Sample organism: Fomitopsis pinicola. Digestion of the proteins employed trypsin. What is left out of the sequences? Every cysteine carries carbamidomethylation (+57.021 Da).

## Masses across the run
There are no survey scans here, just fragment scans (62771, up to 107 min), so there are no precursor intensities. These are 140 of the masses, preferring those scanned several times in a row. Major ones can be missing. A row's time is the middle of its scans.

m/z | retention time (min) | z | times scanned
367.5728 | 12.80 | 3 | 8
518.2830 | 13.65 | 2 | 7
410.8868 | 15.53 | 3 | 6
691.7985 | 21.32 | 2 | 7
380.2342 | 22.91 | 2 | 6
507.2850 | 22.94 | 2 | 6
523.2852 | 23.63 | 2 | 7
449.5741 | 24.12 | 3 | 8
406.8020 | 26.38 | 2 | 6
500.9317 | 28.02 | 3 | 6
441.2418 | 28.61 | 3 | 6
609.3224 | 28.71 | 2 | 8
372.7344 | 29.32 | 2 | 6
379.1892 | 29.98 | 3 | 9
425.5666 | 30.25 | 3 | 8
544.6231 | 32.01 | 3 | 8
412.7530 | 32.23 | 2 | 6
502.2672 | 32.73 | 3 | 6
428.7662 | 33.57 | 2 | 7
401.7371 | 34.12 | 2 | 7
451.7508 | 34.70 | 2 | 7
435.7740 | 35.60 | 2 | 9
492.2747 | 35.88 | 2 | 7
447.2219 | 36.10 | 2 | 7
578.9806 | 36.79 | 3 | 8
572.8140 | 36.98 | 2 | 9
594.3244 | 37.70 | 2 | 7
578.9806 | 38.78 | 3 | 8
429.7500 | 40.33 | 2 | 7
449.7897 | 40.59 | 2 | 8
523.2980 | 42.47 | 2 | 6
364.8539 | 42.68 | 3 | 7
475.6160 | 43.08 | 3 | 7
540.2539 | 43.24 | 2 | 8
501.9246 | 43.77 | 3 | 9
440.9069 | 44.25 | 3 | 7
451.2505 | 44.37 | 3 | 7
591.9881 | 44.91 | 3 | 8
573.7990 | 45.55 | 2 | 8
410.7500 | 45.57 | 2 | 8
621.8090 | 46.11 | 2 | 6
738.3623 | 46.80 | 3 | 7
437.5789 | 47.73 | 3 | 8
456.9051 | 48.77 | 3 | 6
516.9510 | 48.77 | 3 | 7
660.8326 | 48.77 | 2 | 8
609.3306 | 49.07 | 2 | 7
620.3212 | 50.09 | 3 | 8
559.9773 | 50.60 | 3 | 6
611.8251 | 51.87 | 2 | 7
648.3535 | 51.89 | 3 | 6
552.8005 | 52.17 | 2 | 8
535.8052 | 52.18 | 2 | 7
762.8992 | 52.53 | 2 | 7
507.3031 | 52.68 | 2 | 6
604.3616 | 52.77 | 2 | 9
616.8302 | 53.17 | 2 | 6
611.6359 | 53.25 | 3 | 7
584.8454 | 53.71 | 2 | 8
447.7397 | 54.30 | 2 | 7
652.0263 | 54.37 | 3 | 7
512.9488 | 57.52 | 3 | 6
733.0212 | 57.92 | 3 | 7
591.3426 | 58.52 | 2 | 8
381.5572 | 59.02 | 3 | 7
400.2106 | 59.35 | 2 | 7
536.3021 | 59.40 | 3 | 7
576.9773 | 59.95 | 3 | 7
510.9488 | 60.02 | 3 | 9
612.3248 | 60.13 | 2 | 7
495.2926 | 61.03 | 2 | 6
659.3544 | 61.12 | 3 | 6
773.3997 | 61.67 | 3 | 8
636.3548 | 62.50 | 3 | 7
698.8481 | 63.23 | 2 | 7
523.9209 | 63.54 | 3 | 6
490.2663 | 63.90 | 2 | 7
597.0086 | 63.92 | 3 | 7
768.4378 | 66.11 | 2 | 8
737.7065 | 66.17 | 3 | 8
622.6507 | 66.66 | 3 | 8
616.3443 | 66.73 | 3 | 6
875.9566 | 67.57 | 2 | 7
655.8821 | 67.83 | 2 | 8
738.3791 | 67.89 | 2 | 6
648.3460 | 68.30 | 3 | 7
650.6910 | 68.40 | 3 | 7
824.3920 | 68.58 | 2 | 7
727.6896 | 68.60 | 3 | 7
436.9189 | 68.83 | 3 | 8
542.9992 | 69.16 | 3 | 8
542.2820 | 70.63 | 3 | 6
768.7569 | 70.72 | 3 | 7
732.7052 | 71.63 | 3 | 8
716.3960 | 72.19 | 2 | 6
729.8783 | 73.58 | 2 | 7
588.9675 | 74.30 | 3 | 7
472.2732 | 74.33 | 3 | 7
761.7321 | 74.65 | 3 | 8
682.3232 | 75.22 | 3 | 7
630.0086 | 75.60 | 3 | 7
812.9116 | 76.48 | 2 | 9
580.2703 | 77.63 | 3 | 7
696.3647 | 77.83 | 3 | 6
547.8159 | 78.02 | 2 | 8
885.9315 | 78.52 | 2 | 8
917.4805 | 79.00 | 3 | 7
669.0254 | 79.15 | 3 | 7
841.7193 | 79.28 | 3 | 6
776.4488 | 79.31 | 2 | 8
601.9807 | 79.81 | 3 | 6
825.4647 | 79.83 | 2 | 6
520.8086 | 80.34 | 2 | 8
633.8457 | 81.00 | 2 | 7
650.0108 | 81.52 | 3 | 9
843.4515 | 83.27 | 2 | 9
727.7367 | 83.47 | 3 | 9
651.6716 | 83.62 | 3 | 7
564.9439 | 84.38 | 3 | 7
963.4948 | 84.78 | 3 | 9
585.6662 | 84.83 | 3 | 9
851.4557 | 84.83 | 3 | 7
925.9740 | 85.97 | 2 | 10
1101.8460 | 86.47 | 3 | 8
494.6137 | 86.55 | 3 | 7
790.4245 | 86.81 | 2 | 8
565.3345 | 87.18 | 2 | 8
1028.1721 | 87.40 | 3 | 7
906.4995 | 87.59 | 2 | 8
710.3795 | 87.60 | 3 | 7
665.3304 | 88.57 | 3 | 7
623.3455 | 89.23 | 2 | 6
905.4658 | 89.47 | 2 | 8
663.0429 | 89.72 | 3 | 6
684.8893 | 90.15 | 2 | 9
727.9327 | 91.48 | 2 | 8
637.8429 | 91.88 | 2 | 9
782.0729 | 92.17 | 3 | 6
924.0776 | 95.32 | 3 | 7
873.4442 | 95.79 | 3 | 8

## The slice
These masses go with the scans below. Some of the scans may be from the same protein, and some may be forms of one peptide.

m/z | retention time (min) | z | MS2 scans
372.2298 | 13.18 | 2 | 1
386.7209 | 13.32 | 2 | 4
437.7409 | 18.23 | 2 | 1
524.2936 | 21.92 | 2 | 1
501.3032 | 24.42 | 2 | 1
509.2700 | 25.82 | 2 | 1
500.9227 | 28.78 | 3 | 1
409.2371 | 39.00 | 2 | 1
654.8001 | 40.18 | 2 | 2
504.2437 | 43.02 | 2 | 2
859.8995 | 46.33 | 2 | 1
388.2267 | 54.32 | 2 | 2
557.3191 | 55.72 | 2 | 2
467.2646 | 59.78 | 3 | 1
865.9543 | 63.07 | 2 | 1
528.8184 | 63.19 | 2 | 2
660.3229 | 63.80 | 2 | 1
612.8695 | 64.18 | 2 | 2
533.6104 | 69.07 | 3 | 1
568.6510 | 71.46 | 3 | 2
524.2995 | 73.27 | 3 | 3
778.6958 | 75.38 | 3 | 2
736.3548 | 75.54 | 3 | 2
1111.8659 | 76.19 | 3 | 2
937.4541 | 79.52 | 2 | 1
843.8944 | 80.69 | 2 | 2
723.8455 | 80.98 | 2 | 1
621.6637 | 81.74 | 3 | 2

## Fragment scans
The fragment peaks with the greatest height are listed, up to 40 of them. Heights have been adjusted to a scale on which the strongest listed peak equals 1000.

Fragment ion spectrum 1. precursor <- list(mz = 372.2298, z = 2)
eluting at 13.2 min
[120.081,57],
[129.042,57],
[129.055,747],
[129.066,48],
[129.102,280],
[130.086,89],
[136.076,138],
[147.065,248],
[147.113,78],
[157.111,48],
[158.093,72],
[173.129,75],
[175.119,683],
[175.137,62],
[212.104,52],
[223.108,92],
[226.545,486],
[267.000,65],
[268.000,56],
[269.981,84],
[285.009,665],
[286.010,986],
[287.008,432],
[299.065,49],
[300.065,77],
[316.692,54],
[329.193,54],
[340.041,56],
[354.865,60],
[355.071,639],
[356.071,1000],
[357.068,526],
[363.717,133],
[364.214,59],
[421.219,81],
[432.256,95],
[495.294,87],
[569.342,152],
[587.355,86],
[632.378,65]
Likeliest peptide: unknown

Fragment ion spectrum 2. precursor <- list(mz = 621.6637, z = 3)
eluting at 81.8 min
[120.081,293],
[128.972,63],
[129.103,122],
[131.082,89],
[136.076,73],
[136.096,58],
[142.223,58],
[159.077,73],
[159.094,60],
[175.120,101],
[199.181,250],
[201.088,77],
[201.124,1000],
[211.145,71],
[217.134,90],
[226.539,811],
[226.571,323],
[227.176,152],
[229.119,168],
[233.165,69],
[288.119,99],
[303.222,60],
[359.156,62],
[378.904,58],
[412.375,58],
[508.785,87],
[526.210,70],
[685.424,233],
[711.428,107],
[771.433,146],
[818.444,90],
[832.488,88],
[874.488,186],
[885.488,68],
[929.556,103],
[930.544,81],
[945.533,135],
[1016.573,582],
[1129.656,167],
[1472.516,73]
Likeliest peptide: DISAEAFIAAYASHLKR - good, 90%
Protein: 40S ribosomal protein S19 (DAEQUDRAFT_661685, A0A165TUN6, Daedalea quercina)
Annotated peaks:
* 201.12 = a2+
* 1016.57 = y9+
* 120.08 = imm F
* 874.49 = y7+
* 229.12 = b2+
* 1129.66 = y10+
* 945.53 = y8+
* 711.43 = y6+
* 175.12 = y1+
* 288.12 = int(SAE)
* 131.08 = int(SA-CO)
* 508.79 = y9++
* 201.09 = int(AE)
* 136.08 = imm Y
* 159.08 = int(SA)
* 359.16 = int(SAEA)

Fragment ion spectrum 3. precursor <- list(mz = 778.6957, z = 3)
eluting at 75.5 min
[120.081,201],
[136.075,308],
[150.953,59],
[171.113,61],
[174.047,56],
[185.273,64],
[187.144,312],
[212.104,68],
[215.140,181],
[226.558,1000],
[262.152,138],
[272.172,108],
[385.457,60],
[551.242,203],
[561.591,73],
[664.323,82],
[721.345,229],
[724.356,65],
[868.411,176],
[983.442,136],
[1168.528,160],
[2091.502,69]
Likeliest peptide: TITTASEVAEYGQDFGLSSDSR - good, 90%
Protein: Cytolysin (FOMPIDRAFT_82673, S8E2V8, Fomitopsis schrenkii)
Annotated peaks:
* 187.14 = a2+
* 136.08 = imm Y
* 721.35 = y7+
* 551.24 = y5+
* 120.08 = imm F
* 215.14 = b2+
* 868.41 = y8+
* 1168.53 = y11+
* 262.15 = y2+
* 983.44 = y9+
* 664.32 = y6+
* 171.11 = int(VA)

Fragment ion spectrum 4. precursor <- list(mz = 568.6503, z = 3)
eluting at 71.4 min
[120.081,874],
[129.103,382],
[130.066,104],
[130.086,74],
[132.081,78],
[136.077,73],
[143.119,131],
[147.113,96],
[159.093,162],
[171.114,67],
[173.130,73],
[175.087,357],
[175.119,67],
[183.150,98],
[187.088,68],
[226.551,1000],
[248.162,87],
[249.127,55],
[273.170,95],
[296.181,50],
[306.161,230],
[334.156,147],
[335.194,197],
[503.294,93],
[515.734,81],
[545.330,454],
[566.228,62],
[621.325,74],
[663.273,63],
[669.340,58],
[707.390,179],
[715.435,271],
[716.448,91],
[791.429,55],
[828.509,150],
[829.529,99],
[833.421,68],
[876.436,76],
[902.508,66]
Likeliest peptide: FWEGKEVLGLPLSTK - firm, 99%
Protein: Proteasome subunit beta (FOMPIDRAFT_1022687, S8EE17, Fomitopsis schrenkii)
Annotated peaks:
* 120.08 = imm F
* 545.33 = y5+
* 129.10 = y1-H2O+
* 715.44 = y7+
* 306.16 = a2+
* 335.19 = y3+
* 159.09 = y3-H2O++
* 828.51 = y8+
* 334.16 = b2+
* 143.12 = int(LG-CO)
* 147.11 = y1+
* 273.17 = y5++
* 248.16 = y2+
* 876.44 = b7+
* 130.09 = y1-NH3+
* 171.11 = int(LG)

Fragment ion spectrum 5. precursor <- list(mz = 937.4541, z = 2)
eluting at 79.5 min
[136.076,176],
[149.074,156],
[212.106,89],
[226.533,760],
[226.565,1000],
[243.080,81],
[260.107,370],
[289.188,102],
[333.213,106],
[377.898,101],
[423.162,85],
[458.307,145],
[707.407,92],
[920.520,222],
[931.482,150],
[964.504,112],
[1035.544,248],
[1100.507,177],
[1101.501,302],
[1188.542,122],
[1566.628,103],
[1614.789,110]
Likeliest peptide: MQYDTSLAEQAYALAAK - good, 90%
Protein: Peptidase M1 leukotriene A4 hydrolase/aminopeptidase C-terminal domain-containing protein (DAEQUDRAFT_745556, A0A165Q023, Daedalea quercina)
Annotated peaks:
* 260.11 = b2+
* 1035.54 = y10+
* 136.08 = imm Y
* 964.50 = y9+
* 1614.79 = y15+
* 289.19 = y3+
* 707.41 = y7+
* 423.16 = b3+
* 243.08 = b2-NH3+

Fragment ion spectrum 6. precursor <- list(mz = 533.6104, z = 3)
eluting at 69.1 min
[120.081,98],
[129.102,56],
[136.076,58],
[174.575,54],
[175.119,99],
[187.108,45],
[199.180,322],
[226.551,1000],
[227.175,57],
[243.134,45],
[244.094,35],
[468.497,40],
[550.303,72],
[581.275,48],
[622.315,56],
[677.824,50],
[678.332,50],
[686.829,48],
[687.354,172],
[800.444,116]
Likeliest peptide: LIENDDVLHEVFR - firm, 99%
Protein: F-box domain-containing protein (FOMPIDRAFT_87923, S8EEQ6, Fomitopsis schrenkii)
Annotated peaks:
* 199.18 = a2+
* 687.35 = y5+
* 800.44 = y6+
* 175.12 = y1+
* 120.08 = imm F
* 550.30 = y4+
* 227.18 = b2+
* 622.32 = y10++
* 678.33 = y11-H2O++ M+1
* 677.82 = y11-H2O++
* 581.28 = b10-NH3++
* 686.83 = y11++
* 243.13 = int(IE)
* 244.09 = int(EN)

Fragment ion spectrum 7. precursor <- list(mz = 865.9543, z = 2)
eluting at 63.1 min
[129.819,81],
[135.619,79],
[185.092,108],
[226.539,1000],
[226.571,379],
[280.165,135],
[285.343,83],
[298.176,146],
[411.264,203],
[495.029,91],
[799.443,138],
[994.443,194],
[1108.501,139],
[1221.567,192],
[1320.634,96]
Likeliest peptide: PSILVINPNSTESMTK - good, 90%
Protein: Hydantoin racemase (FOMPIDRAFT_1111618, S8ELN1, Fomitopsis schrenkii)
Annotated peaks:
* 411.26 = b4+
* 994.44 = y9+
* 1221.57 = y11+
* 298.18 = b3+
* 1108.50 = y10+
* 280.17 = b3-H2O+
* 185.09 = b2+
* 1320.63 = y12+

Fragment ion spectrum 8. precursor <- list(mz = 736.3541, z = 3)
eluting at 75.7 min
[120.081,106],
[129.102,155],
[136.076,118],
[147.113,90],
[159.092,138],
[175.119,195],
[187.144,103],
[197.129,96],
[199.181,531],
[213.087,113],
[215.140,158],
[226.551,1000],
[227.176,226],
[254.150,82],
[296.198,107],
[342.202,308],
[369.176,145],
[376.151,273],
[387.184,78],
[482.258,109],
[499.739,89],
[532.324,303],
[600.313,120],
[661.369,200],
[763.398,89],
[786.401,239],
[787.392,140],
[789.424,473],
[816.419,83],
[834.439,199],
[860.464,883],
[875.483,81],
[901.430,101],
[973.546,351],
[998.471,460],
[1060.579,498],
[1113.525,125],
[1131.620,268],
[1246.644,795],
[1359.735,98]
Likeliest peptide: TGSFKELAPYDPDWYYVR - good, 90%
Protein: 40S ribosomal protein S19 (DAEQUDRAFT_661685, A0A165TUN6, Daedalea quercina)
Annotated peaks:
* 998.47 = y7+
* 786.40 = y5+
* 834.44 = b8+
* 175.12 = y1+
* 159.09 = imm W
* 600.31 = y4+
* 136.08 = imm Y
* 120.08 = imm F
* 901.43 = y6+
* 763.40 = b7+
* 499.74 = y7++
* 816.42 = b8-H2O+
Likely also present: ILDASLAQEPIFR, charge 2, m/z 736.91; its peaks: b2+ 227.18, b3+ 342.20, y4+ 532.32, y5+ 661.37, y6+ 789.42, y7+ 860.46, y8+ 973.55, y9+ 1060.58, y10+ 1131.62, y11+ 1246.64, y12+ 1359.74

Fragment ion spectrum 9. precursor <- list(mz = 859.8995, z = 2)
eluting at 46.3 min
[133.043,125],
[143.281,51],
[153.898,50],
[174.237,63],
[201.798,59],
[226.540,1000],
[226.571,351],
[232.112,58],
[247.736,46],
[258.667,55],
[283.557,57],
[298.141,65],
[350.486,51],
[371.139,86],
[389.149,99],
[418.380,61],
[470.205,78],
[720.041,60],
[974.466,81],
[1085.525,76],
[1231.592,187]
Likeliest peptide: EVCVEQLGDEEGGAVK - tentative, 60%; else none of these - tentative, 40%
Protein: Hydantoin racemase (FOMPIDRAFT_1111618, S8ELN1, Fomitopsis schrenkii), if the peptide is right
Annotated peaks:
* 1231.59 = y12+
* 133.04 = imm C(cam)
* 389.15 = b3+
* 371.14 = b3-H2O+
* 974.47 = y10+
* 470.21 = b4-H2O+
* 1085.53 = y11-NH3+

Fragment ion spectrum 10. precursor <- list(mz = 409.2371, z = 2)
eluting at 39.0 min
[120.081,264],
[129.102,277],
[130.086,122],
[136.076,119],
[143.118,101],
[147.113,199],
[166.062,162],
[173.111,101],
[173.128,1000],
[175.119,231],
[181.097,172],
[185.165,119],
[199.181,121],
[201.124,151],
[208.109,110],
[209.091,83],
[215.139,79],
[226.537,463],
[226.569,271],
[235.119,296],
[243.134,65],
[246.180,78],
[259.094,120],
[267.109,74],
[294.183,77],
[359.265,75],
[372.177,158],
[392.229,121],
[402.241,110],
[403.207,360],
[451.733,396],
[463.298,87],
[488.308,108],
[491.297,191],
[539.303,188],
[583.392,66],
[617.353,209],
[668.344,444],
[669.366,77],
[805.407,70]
Likeliest peptide: SLEELVK - firm, 99%
Protein: Hydantoin racemase (FOMPIDRAFT_1111618, S8ELN1, Fomitopsis schrenkii)
Annotated peaks:
* 173.13 = a2+
* 129.10 = y1-H2O+
* 617.35 = y5+
* 147.11 = y1+
* 372.18 = int(LEE)
* 201.12 = b2+
* 130.09 = y1-NH3+
* 488.31 = y4+
* 246.18 = y2+
* 359.27 = y3+

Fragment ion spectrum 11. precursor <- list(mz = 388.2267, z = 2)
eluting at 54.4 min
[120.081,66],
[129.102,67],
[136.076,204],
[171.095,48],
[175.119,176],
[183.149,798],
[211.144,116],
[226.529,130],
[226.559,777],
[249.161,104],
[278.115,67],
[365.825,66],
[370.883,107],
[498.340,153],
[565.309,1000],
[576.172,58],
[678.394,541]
Likeliest peptide: no confident match

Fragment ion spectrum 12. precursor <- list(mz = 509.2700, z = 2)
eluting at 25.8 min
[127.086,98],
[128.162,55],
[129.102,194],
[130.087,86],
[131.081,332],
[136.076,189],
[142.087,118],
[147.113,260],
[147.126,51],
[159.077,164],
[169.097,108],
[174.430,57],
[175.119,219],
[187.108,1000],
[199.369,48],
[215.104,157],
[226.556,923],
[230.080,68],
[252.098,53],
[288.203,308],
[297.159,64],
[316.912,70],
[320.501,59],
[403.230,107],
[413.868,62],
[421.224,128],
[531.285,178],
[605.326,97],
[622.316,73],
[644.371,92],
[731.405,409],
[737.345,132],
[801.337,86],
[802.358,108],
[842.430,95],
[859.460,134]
Likeliest peptide: SAQSLQDLR - firm, 99%
Protein: NAD-binding protein (FOMPIDRAFT_162706, S8DME1, Fomitopsis schrenkii)
Annotated peaks:
* 731.41 = y6+
* 131.08 = a2+
* 288.20 = y2+
* 175.12 = y1+
* 531.29 = y4+
* 159.08 = b2+
* 859.46 = y7+
* 421.22 = y7-H2O++
* 403.23 = y3+
* 842.43 = y7-NH3+
* 644.37 = y5+

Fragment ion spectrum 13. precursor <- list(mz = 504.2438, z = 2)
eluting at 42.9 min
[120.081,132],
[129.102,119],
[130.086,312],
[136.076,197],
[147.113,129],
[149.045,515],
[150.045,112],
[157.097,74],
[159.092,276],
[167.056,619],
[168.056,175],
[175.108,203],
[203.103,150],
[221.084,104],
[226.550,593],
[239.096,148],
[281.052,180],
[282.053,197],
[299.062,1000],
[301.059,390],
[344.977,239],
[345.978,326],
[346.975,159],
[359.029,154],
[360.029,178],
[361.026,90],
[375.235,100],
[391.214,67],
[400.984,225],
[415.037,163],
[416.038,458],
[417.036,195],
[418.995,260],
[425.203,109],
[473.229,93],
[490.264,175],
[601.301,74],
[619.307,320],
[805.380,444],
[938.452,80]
Likeliest peptide: TTWEDLSR - firm, 99%
Protein: Cytolysin (FOMPIDRAFT_82673, S8E2V8, Fomitopsis schrenkii)
Annotated peaks:
* 805.38 = y6+
* 619.31 = y5+
* 159.09 = imm W
* 175.11 = a2+
* 490.26 = y4+
* 203.10 = b2+
* 375.24 = y3+
* 601.30 = y5-H2O+

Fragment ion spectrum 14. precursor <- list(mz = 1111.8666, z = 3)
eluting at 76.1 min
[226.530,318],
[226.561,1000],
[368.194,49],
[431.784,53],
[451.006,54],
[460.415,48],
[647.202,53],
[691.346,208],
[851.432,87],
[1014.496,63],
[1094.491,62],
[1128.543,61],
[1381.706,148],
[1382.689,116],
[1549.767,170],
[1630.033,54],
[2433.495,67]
Likeliest peptide: YVGSGQYEPLYDQVGGAPAPGVNYGATGGAYVR - tentative, 60%; else none of these - tentative, 40%
Protein: Uncharacterized protein (FOMPIDRAFT_1051889, S8FHV3, Fomitopsis schrenkii), if the peptide is right
Annotated peaks:
* 691.35 = y14++
* 1549.77 = y16+
* 1381.71 = y14+
* 851.43 = y9+
* 1014.50 = y10+
* 1128.54 = y11+
* 368.19 = int(PGVN)

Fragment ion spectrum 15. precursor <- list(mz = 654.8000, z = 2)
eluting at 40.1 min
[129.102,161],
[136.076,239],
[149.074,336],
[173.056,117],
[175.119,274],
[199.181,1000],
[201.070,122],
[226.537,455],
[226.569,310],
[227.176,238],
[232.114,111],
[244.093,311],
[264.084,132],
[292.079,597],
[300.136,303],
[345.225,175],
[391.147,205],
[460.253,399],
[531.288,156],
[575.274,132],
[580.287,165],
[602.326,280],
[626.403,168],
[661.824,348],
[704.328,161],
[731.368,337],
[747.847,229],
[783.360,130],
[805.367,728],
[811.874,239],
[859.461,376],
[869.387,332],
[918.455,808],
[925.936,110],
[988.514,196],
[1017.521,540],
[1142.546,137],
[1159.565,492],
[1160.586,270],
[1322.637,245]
Likeliest peptide: MCVITEDGVER - firm, 99%
Protein: Proteasome subunit beta (FOMPIDRAFT_1022687, S8EE17, Fomitopsis schrenkii)
Annotated peaks:
* 918.46 = y8+
* 805.37 = y7+
* 292.08 = b2+
* 1017.52 = y9+
* 460.25 = y4+
* 175.12 = y1+
* 391.15 = b3+
* 704.33 = y6+
* 575.27 = y5+
* 264.08 = a2+
Likely also present: LLDGAGDYGNEKEAGEGLR, charge 3, m/z 655.32; its peaks: b2+ 227.18, y3+ 345.23, y5+ 531.29, y6+ 602.33, y7+ 731.37, y8+ 859.46, y11+ 1159.57, y12+ 1322.64

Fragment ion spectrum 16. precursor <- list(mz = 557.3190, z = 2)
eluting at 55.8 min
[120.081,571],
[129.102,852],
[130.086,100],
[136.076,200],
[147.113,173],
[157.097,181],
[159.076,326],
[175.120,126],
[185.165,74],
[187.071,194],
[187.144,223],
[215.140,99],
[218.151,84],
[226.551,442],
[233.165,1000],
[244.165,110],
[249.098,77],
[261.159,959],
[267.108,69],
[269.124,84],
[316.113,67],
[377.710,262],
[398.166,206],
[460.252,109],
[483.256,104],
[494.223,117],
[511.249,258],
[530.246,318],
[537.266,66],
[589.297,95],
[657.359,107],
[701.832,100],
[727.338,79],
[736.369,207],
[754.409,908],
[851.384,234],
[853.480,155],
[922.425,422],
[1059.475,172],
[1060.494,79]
Likeliest peptide: LFVPGNELPK - firm, 99%
Protein: Proteasome subunit beta (FOMPIDRAFT_1022687, S8EE17, Fomitopsis schrenkii)
Annotated peaks:
* 233.17 = a2+
* 261.16 = b2+
* 754.41 = y7+
* 129.10 = y1-H2O+
* 120.08 = imm F
* 377.71 = y7++
* 511.25 = int(PGNEL)
* 398.17 = int(PGNE)
* 147.11 = y1+
* 853.48 = y8+
* 244.17 = y2+
* 657.36 = y6+
* 130.09 = y1-NH3+
* 269.12 = int(PGN)
Likely also present: GVLTIEHADFEGVER, charge 3, m/z 557.95; its peaks: b2+ 157.10, y1+ 175.12, y4+ 460.25, y5+ 589.30, y7+ 851.38, y8+ 922.43

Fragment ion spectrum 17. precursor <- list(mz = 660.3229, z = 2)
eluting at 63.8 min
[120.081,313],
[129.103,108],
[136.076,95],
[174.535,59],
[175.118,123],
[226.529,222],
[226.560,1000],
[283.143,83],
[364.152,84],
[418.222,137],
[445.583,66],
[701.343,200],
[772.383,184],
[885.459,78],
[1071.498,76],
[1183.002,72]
Likeliest peptide: FTDAIAPADWGR - firm, 99%
Protein: F-box domain-containing protein (FOMPIDRAFT_87923, S8EEQ6, Fomitopsis schrenkii)
Annotated peaks:
* 120.08 = imm F
* 701.34 = y6+
* 772.38 = y7+
* 418.22 = y3+
* 175.12 = y1+
* 364.15 = b3+
* 885.46 = y8+

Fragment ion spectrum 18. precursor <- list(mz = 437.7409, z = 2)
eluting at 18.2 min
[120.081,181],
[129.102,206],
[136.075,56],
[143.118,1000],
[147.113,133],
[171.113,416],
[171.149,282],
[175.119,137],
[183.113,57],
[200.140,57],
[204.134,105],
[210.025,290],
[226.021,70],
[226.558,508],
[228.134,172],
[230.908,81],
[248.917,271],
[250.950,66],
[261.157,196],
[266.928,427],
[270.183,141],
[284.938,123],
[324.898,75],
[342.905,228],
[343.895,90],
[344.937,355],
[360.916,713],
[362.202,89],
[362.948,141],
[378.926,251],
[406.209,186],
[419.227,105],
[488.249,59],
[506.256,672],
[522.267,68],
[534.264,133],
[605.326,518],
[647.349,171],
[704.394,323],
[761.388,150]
Likeliest peptide: LNLQGSSR - good, 90%
Protein: Cytolysin (FOMPIDRAFT_82673, S8E2V8, Fomitopsis schrenkii)
Annotated peaks:
* 406.21 = y4+
* 228.13 = b2+
* 647.35 = y6+
* 761.39 = y7+
* 175.12 = y1+
* 534.26 = y5+
* 200.14 = a2+
Likely also present: GIVVSGTGGK, charge 2, m/z 437.75; its peaks: y1+ 147.11, b2+ 171.11, y2+ 204.13, y3+ 261.16, b3+ 270.18, y4+ 362.20, y5+ 419.23, y6+ 506.26, y7+ 605.33, y8+ 704.39

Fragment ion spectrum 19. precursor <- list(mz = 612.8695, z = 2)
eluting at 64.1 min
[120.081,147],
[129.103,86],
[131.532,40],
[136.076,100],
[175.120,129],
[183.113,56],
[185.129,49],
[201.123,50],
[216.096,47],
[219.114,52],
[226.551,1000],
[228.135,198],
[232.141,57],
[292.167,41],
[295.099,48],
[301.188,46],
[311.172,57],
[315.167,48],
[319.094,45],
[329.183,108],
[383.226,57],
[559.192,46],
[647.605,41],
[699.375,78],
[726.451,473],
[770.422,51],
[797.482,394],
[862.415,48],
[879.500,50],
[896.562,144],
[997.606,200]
Likeliest peptide: LNTVAPLEVIR - firm, 99%
Protein: NAD-binding protein (FOMPIDRAFT_162706, S8DME1, Fomitopsis schrenkii)
Annotated peaks:
* 726.45 = y6+
* 797.48 = y7+
* 997.61 = y9+
* 228.14 = b2+
* 896.56 = y8+
* 175.12 = y1+
* 329.18 = b3+
* 311.17 = b3-H2O+
* 183.11 = int(TV-H2O)
* 201.12 = int(TV)
* 315.17 = int(NTV)
* 301.19 = a3+

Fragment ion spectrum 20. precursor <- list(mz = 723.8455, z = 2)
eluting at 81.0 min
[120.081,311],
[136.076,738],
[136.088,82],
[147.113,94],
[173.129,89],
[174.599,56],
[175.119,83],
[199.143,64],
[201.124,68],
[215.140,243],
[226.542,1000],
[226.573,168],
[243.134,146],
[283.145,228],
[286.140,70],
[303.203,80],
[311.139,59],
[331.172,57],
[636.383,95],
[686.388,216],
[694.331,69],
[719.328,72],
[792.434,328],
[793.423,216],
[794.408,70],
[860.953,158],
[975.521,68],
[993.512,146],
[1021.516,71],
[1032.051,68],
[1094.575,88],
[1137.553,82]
Likeliest peptide: YFDDIVEFDGVK - fair, 80%; else none of these - speculative, 20%
Protein: ubiquitinyl hydrolase 1 (FOMPIDRAFT_143157, S8E7K9, Fomitopsis schrenkii), if the peptide is right
Annotated peaks:
* 136.08 = imm Y
* 120.08 = imm F
* 283.15 = a2+
* 793.42 = y7+
* 147.11 = y1+
* 303.20 = y3+
* 1021.52 = y9+
* 694.33 = y6+
* 311.14 = b2+

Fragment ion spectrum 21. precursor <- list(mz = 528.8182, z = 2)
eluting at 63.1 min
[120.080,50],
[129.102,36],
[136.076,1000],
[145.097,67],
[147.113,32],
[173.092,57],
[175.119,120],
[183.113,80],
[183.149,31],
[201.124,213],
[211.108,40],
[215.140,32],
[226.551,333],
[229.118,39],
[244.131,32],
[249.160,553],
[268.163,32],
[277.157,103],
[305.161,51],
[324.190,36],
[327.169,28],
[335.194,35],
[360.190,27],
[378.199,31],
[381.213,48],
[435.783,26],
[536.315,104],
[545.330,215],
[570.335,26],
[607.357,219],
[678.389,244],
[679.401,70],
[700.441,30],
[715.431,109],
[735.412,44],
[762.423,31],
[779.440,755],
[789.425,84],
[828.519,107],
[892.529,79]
Relative to scan 4, this peptide measures about 647.31 Da lighter. Recurring here: scan 4's y1+, y3+, y5+, y7+ and y8+.
Likeliest peptide: EVLGLPLSTK - firm, 99%
Protein: Proteasome subunit beta (FOMPIDRAFT_1022687, S8EE17, Fomitopsis schrenkii)
Annotated peaks:
* 545.33 = y5+
* 201.12 = a2+
* 715.43 = y7+
* 828.52 = y8+
* 381.21 = b4-H2O+
* 211.11 = b2-H2O+
* 229.12 = b2+
* 324.19 = b3-H2O+
* 129.10 = y1-H2O+
* 335.19 = y3+
* 147.11 = y1+
Likely also present: YLTAATIFR, charge 2, m/z 528.30; its peaks: y1+ 175.12, b2+ 277.16, y4+ 536.32, y5+ 607.36, y6+ 678.39, y7+ 779.44, y8+ 892.53

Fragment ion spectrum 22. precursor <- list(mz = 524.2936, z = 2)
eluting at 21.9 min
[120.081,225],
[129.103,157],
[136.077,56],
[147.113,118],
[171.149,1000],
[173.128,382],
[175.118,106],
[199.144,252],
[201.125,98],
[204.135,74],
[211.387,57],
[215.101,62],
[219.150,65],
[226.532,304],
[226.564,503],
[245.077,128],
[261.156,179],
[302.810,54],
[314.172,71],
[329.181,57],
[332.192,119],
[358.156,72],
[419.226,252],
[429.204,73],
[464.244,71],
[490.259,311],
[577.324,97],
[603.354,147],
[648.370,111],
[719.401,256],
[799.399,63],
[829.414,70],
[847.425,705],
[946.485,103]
Likeliest peptide: TVQAALTTSR - firm, 99%
Protein: ubiquitinyl hydrolase 1 (FOMPIDRAFT_143157, S8E7K9, Fomitopsis schrenkii)
Annotated peaks:
* 173.13 = a2+
* 719.40 = y7+
* 648.37 = y6+
* 175.12 = y1+
* 201.13 = b2+
* 577.32 = y5+
* 464.24 = y4+
* 329.18 = b3+

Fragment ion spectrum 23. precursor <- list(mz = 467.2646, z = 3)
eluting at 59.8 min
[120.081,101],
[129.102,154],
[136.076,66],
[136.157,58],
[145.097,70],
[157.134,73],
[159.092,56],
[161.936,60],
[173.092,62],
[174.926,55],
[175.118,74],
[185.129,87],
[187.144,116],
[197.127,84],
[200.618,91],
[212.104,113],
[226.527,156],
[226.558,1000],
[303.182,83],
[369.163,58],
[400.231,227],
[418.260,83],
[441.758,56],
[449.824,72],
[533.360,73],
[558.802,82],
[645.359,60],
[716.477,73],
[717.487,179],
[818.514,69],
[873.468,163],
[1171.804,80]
Likeliest peptide: LAVDKDLEEIVR - good, 90%
Protein: Uncharacterized protein (DAEQUDRAFT_728293, A0A165PC82, Daedalea quercina)
Annotated peaks:
* 873.47 = y7+
* 185.13 = b2+
* 558.80 = y9++
* 175.12 = y1+
* 157.13 = a2+
* 645.36 = y5+

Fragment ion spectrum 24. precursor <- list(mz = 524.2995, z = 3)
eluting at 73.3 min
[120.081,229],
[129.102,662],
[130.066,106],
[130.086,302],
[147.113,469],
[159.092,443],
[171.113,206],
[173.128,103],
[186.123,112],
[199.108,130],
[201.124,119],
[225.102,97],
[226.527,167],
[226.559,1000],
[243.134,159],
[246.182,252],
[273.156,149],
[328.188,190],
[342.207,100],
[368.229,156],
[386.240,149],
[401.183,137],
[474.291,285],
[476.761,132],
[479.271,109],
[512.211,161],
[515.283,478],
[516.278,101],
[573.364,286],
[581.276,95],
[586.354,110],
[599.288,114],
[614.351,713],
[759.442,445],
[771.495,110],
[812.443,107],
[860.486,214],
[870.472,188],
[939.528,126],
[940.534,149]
Likeliest peptide: SGKLEVPTWVDIVK - firm, 99%
Protein: 40S ribosomal protein S19 (DAEQUDRAFT_661685, A0A165TUN6, Daedalea quercina)
Annotated peaks:
* 614.35 = b6+
* 129.10 = y1-H2O+
* 515.28 = b5+
* 147.11 = y1+
* 759.44 = y6+
* 159.09 = imm W
* 130.09 = y1-NH3+
* 573.36 = y5+
* 474.29 = y4+
* 246.18 = y2+
* 860.49 = y7+
* 171.11 = int(PT-CO)
* 328.19 = int(VDI)
* 243.13 = int(LE)
* 368.23 = b4-H2O+
* 386.24 = b4+
* 940.53 = y8-H2O+ M+1
* 273.16 = b3+
* 401.18 = int(WVD)
* 199.11 = int(PT)
* 939.53 = y8-H2O+
* 186.12 = int(GK)
* 586.35 = a6+
* 479.27 = y8++
* 812.44 = b8+

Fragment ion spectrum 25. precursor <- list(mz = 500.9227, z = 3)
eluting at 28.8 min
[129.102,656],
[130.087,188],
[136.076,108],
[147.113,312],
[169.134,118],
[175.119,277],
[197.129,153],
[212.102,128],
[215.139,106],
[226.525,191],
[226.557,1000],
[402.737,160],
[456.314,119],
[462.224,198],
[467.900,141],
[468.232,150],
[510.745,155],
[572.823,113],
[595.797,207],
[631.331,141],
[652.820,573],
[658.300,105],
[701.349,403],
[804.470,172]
Likeliest peptide: VPNAVSRDETAWR - good, 90%
Protein: Cytolysin (FOMPIDRAFT_82673, S8E2V8, Fomitopsis schrenkii)
Annotated peaks:
* 652.82 = y11++
* 701.35 = y12++
* 175.12 = y1+
* 595.80 = y10++
* 510.75 = y8++
* 197.13 = b2+
* 468.23 = y12+++ M+1
* 467.90 = y12+++
* 169.13 = a2+

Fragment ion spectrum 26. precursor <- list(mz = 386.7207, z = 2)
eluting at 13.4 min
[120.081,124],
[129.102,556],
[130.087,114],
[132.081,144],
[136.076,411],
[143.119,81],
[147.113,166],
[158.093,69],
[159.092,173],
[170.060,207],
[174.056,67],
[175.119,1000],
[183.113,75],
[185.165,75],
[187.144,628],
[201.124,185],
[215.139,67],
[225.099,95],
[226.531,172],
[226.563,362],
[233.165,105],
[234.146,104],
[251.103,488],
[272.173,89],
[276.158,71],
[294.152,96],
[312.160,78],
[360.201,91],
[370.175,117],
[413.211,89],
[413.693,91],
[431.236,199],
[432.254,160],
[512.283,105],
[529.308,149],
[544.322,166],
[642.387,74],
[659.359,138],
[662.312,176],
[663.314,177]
Likeliest peptide: unidentified

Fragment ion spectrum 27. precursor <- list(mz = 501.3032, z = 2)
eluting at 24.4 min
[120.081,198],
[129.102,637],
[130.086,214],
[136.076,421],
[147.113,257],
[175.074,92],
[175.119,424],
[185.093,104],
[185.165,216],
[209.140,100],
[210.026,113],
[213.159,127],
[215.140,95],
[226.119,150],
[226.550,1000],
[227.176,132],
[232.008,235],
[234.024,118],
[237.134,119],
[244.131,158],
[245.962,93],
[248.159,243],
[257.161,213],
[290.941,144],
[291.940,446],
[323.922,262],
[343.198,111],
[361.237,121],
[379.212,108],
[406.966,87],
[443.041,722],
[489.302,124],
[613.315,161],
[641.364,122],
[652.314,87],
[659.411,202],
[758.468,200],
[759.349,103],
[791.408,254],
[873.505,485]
Likeliest peptide: KDVGIGALTK - firm, 99%
Protein: 40S ribosomal protein S19 (DAEQUDRAFT_661685, A0A165TUN6, Daedalea quercina)
Annotated peaks:
* 129.10 = y1-H2O+
* 873.51 = y9+
* 147.11 = y1+
* 248.16 = y2+
* 130.09 = y1-NH3+
* 659.41 = y7+
* 758.47 = y8+
* 244.13 = b2+
* 226.12 = b2-H2O+
* 489.30 = y5+
* 641.36 = b7+
* 343.20 = b3+

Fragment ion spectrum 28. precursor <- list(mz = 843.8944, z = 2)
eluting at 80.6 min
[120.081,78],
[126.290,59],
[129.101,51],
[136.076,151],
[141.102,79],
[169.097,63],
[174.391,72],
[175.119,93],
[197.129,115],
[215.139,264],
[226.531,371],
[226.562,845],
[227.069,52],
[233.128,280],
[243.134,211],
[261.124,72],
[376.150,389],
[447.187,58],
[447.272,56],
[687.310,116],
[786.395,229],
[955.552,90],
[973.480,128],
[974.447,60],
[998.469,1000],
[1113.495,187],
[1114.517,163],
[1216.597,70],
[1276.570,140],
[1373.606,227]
Against scan 8, the neutral mass is about 520.27 Da lighter. Shared peaks include scan 8's y1+, y5+ and y7+. Shifted by that mass: scan 8's b7+ to 243.13 (b2+ here).
Likeliest peptide: ELAPYDPDWYYVR - firm, 99%
Protein: 40S ribosomal protein S19 (DAEQUDRAFT_661685, A0A165TUN6, Daedalea quercina)
Annotated peaks:
* 998.47 = y7+
* 376.15 = int(PYD)
* 233.13 = int(PY-CO)
* 215.14 = a2+
* 786.40 = y5+
* 1373.61 = y10+
* 243.13 = b2+
* 1113.50 = y8+
* 136.08 = imm Y
* 1276.57 = y9+
* 687.31 = y10++
* 175.12 = y1+
* 141.10 = int(AP-CO)
* 261.12 = int(PY)
* 169.10 = int(AP)
* 447.19 = int(APYD)

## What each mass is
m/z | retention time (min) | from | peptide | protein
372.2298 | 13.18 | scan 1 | unknown | -
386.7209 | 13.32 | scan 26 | unknown | -
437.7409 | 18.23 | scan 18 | LNLQGSSR | Cytolysin (S8E2V8)
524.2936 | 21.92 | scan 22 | TVQAALTTSR | ubiquitinyl hydrolase 1 (S8E7K9)
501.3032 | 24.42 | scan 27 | KDVGIGALTK | 40S ribosomal protein S19 (A0A165TUN6)
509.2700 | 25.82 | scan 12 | SAQSLQDLR | NAD-binding protein (S8DME1)
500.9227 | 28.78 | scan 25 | VPNAVSRDETAWR | Cytolysin (S8E2V8)
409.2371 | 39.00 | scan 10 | SLEELVK | Hydantoin racemase (S8ELN1)
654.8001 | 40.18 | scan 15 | MCVITEDGVER | Proteasome subunit beta (S8EE17)
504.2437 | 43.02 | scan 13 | TTWEDLSR | Cytolysin (S8E2V8)
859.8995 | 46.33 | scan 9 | EVCVEQLGDEEGGAVK (uncertain) | Hydantoin racemase (S8ELN1), if the peptide is right
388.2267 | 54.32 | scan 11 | unknown | -
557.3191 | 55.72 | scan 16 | LFVPGNELPK | Proteasome subunit beta (S8EE17)
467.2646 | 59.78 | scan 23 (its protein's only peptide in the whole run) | LAVDKDLEEIVR | Uncharacterized protein (A0A165PC82) (rests on one peptide)
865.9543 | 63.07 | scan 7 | PSILVINPNSTESMTK | Hydantoin racemase (S8ELN1)
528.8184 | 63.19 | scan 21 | EVLGLPLSTK | Proteasome subunit beta (S8EE17)
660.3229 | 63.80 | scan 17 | FTDAIAPADWGR | F-box domain-containing protein (S8EEQ6)
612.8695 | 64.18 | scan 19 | LNTVAPLEVIR | NAD-binding protein (S8DME1)
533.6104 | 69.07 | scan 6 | LIENDDVLHEVFR | F-box domain-containing protein (S8EEQ6)
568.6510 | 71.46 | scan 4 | FWEGKEVLGLPLSTK | Proteasome subunit beta (S8EE17)
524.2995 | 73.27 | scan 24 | SGKLEVPTWVDIVK | 40S ribosomal protein S19 (A0A165TUN6)
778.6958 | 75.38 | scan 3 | TITTASEVAEYGQDFGLSSDSR | Cytolysin (S8E2V8)
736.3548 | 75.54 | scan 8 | TGSFKELAPYDPDWYYVR | 40S ribosomal protein S19 (A0A165TUN6)
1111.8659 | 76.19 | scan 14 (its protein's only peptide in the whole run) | YVGSGQYEPLYDQVGGAPAPGVNYGATGGAYVR (uncertain) | Uncharacterized protein (S8FHV3), if the peptide is right (rests on one peptide)
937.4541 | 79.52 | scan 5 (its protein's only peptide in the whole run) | MQYDTSLAEQAYALAAK | Peptidase M1 leukotriene A4 hydrolase/aminopeptidase C-terminal domain-containing protein (A0A165Q023) (rests on one peptide)
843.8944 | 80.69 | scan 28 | ELAPYDPDWYYVR | 40S ribosomal protein S19 (A0A165TUN6)
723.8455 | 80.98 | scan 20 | YFDDIVEFDGVK (uncertain) | ubiquitinyl hydrolase 1 (S8E7K9), if the peptide is right
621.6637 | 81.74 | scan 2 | DISAEAFIAAYASHLKR | 40S ribosomal protein S19 (A0A165TUN6)

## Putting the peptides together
- Scans 2, 8, 24, 27 and 28: 5 peptides of 40S ribosomal protein S19 (DAEQUDRAFT_661685, A0A165TUN6, Daedalea quercina). These scans cover residues 6-54 and 66-75 of its 170 residues.
- Scans 3, 13, 18 and 25: 4 peptides of Cytolysin (FOMPIDRAFT_82673, S8E2V8, Fomitopsis schrenkii). These scans cover residues 6-13, 67-79, 168-189 and 218-225 of its 290 residues.
- Scans 4, 15, 16 and 21: 4 peptides of Proteasome subunit beta (FOMPIDRAFT_1022687, S8EE17, Fomitopsis schrenkii). These scans cover residues 193-228 of its 241 residues.
- Scans 6 and 17: 2 peptides of F-box domain-containing protein (FOMPIDRAFT_87923, S8EEQ6, Fomitopsis schrenkii). These scans cover residues 5-17 and 109-120 of its 565 residues.
- Scans 7 and 10: 2 peptides of Hydantoin racemase (FOMPIDRAFT_1111618, S8ELN1, Fomitopsis schrenkii). These scans cover residues 2-24 of its 241 residues. Scan 9 may belong here too.
- Scans 12 and 19: 2 peptides of NAD-binding protein (FOMPIDRAFT_162706, S8DME1, Fomitopsis schrenkii). These scans cover residues 38-46 and 113-123 of its 249 residues.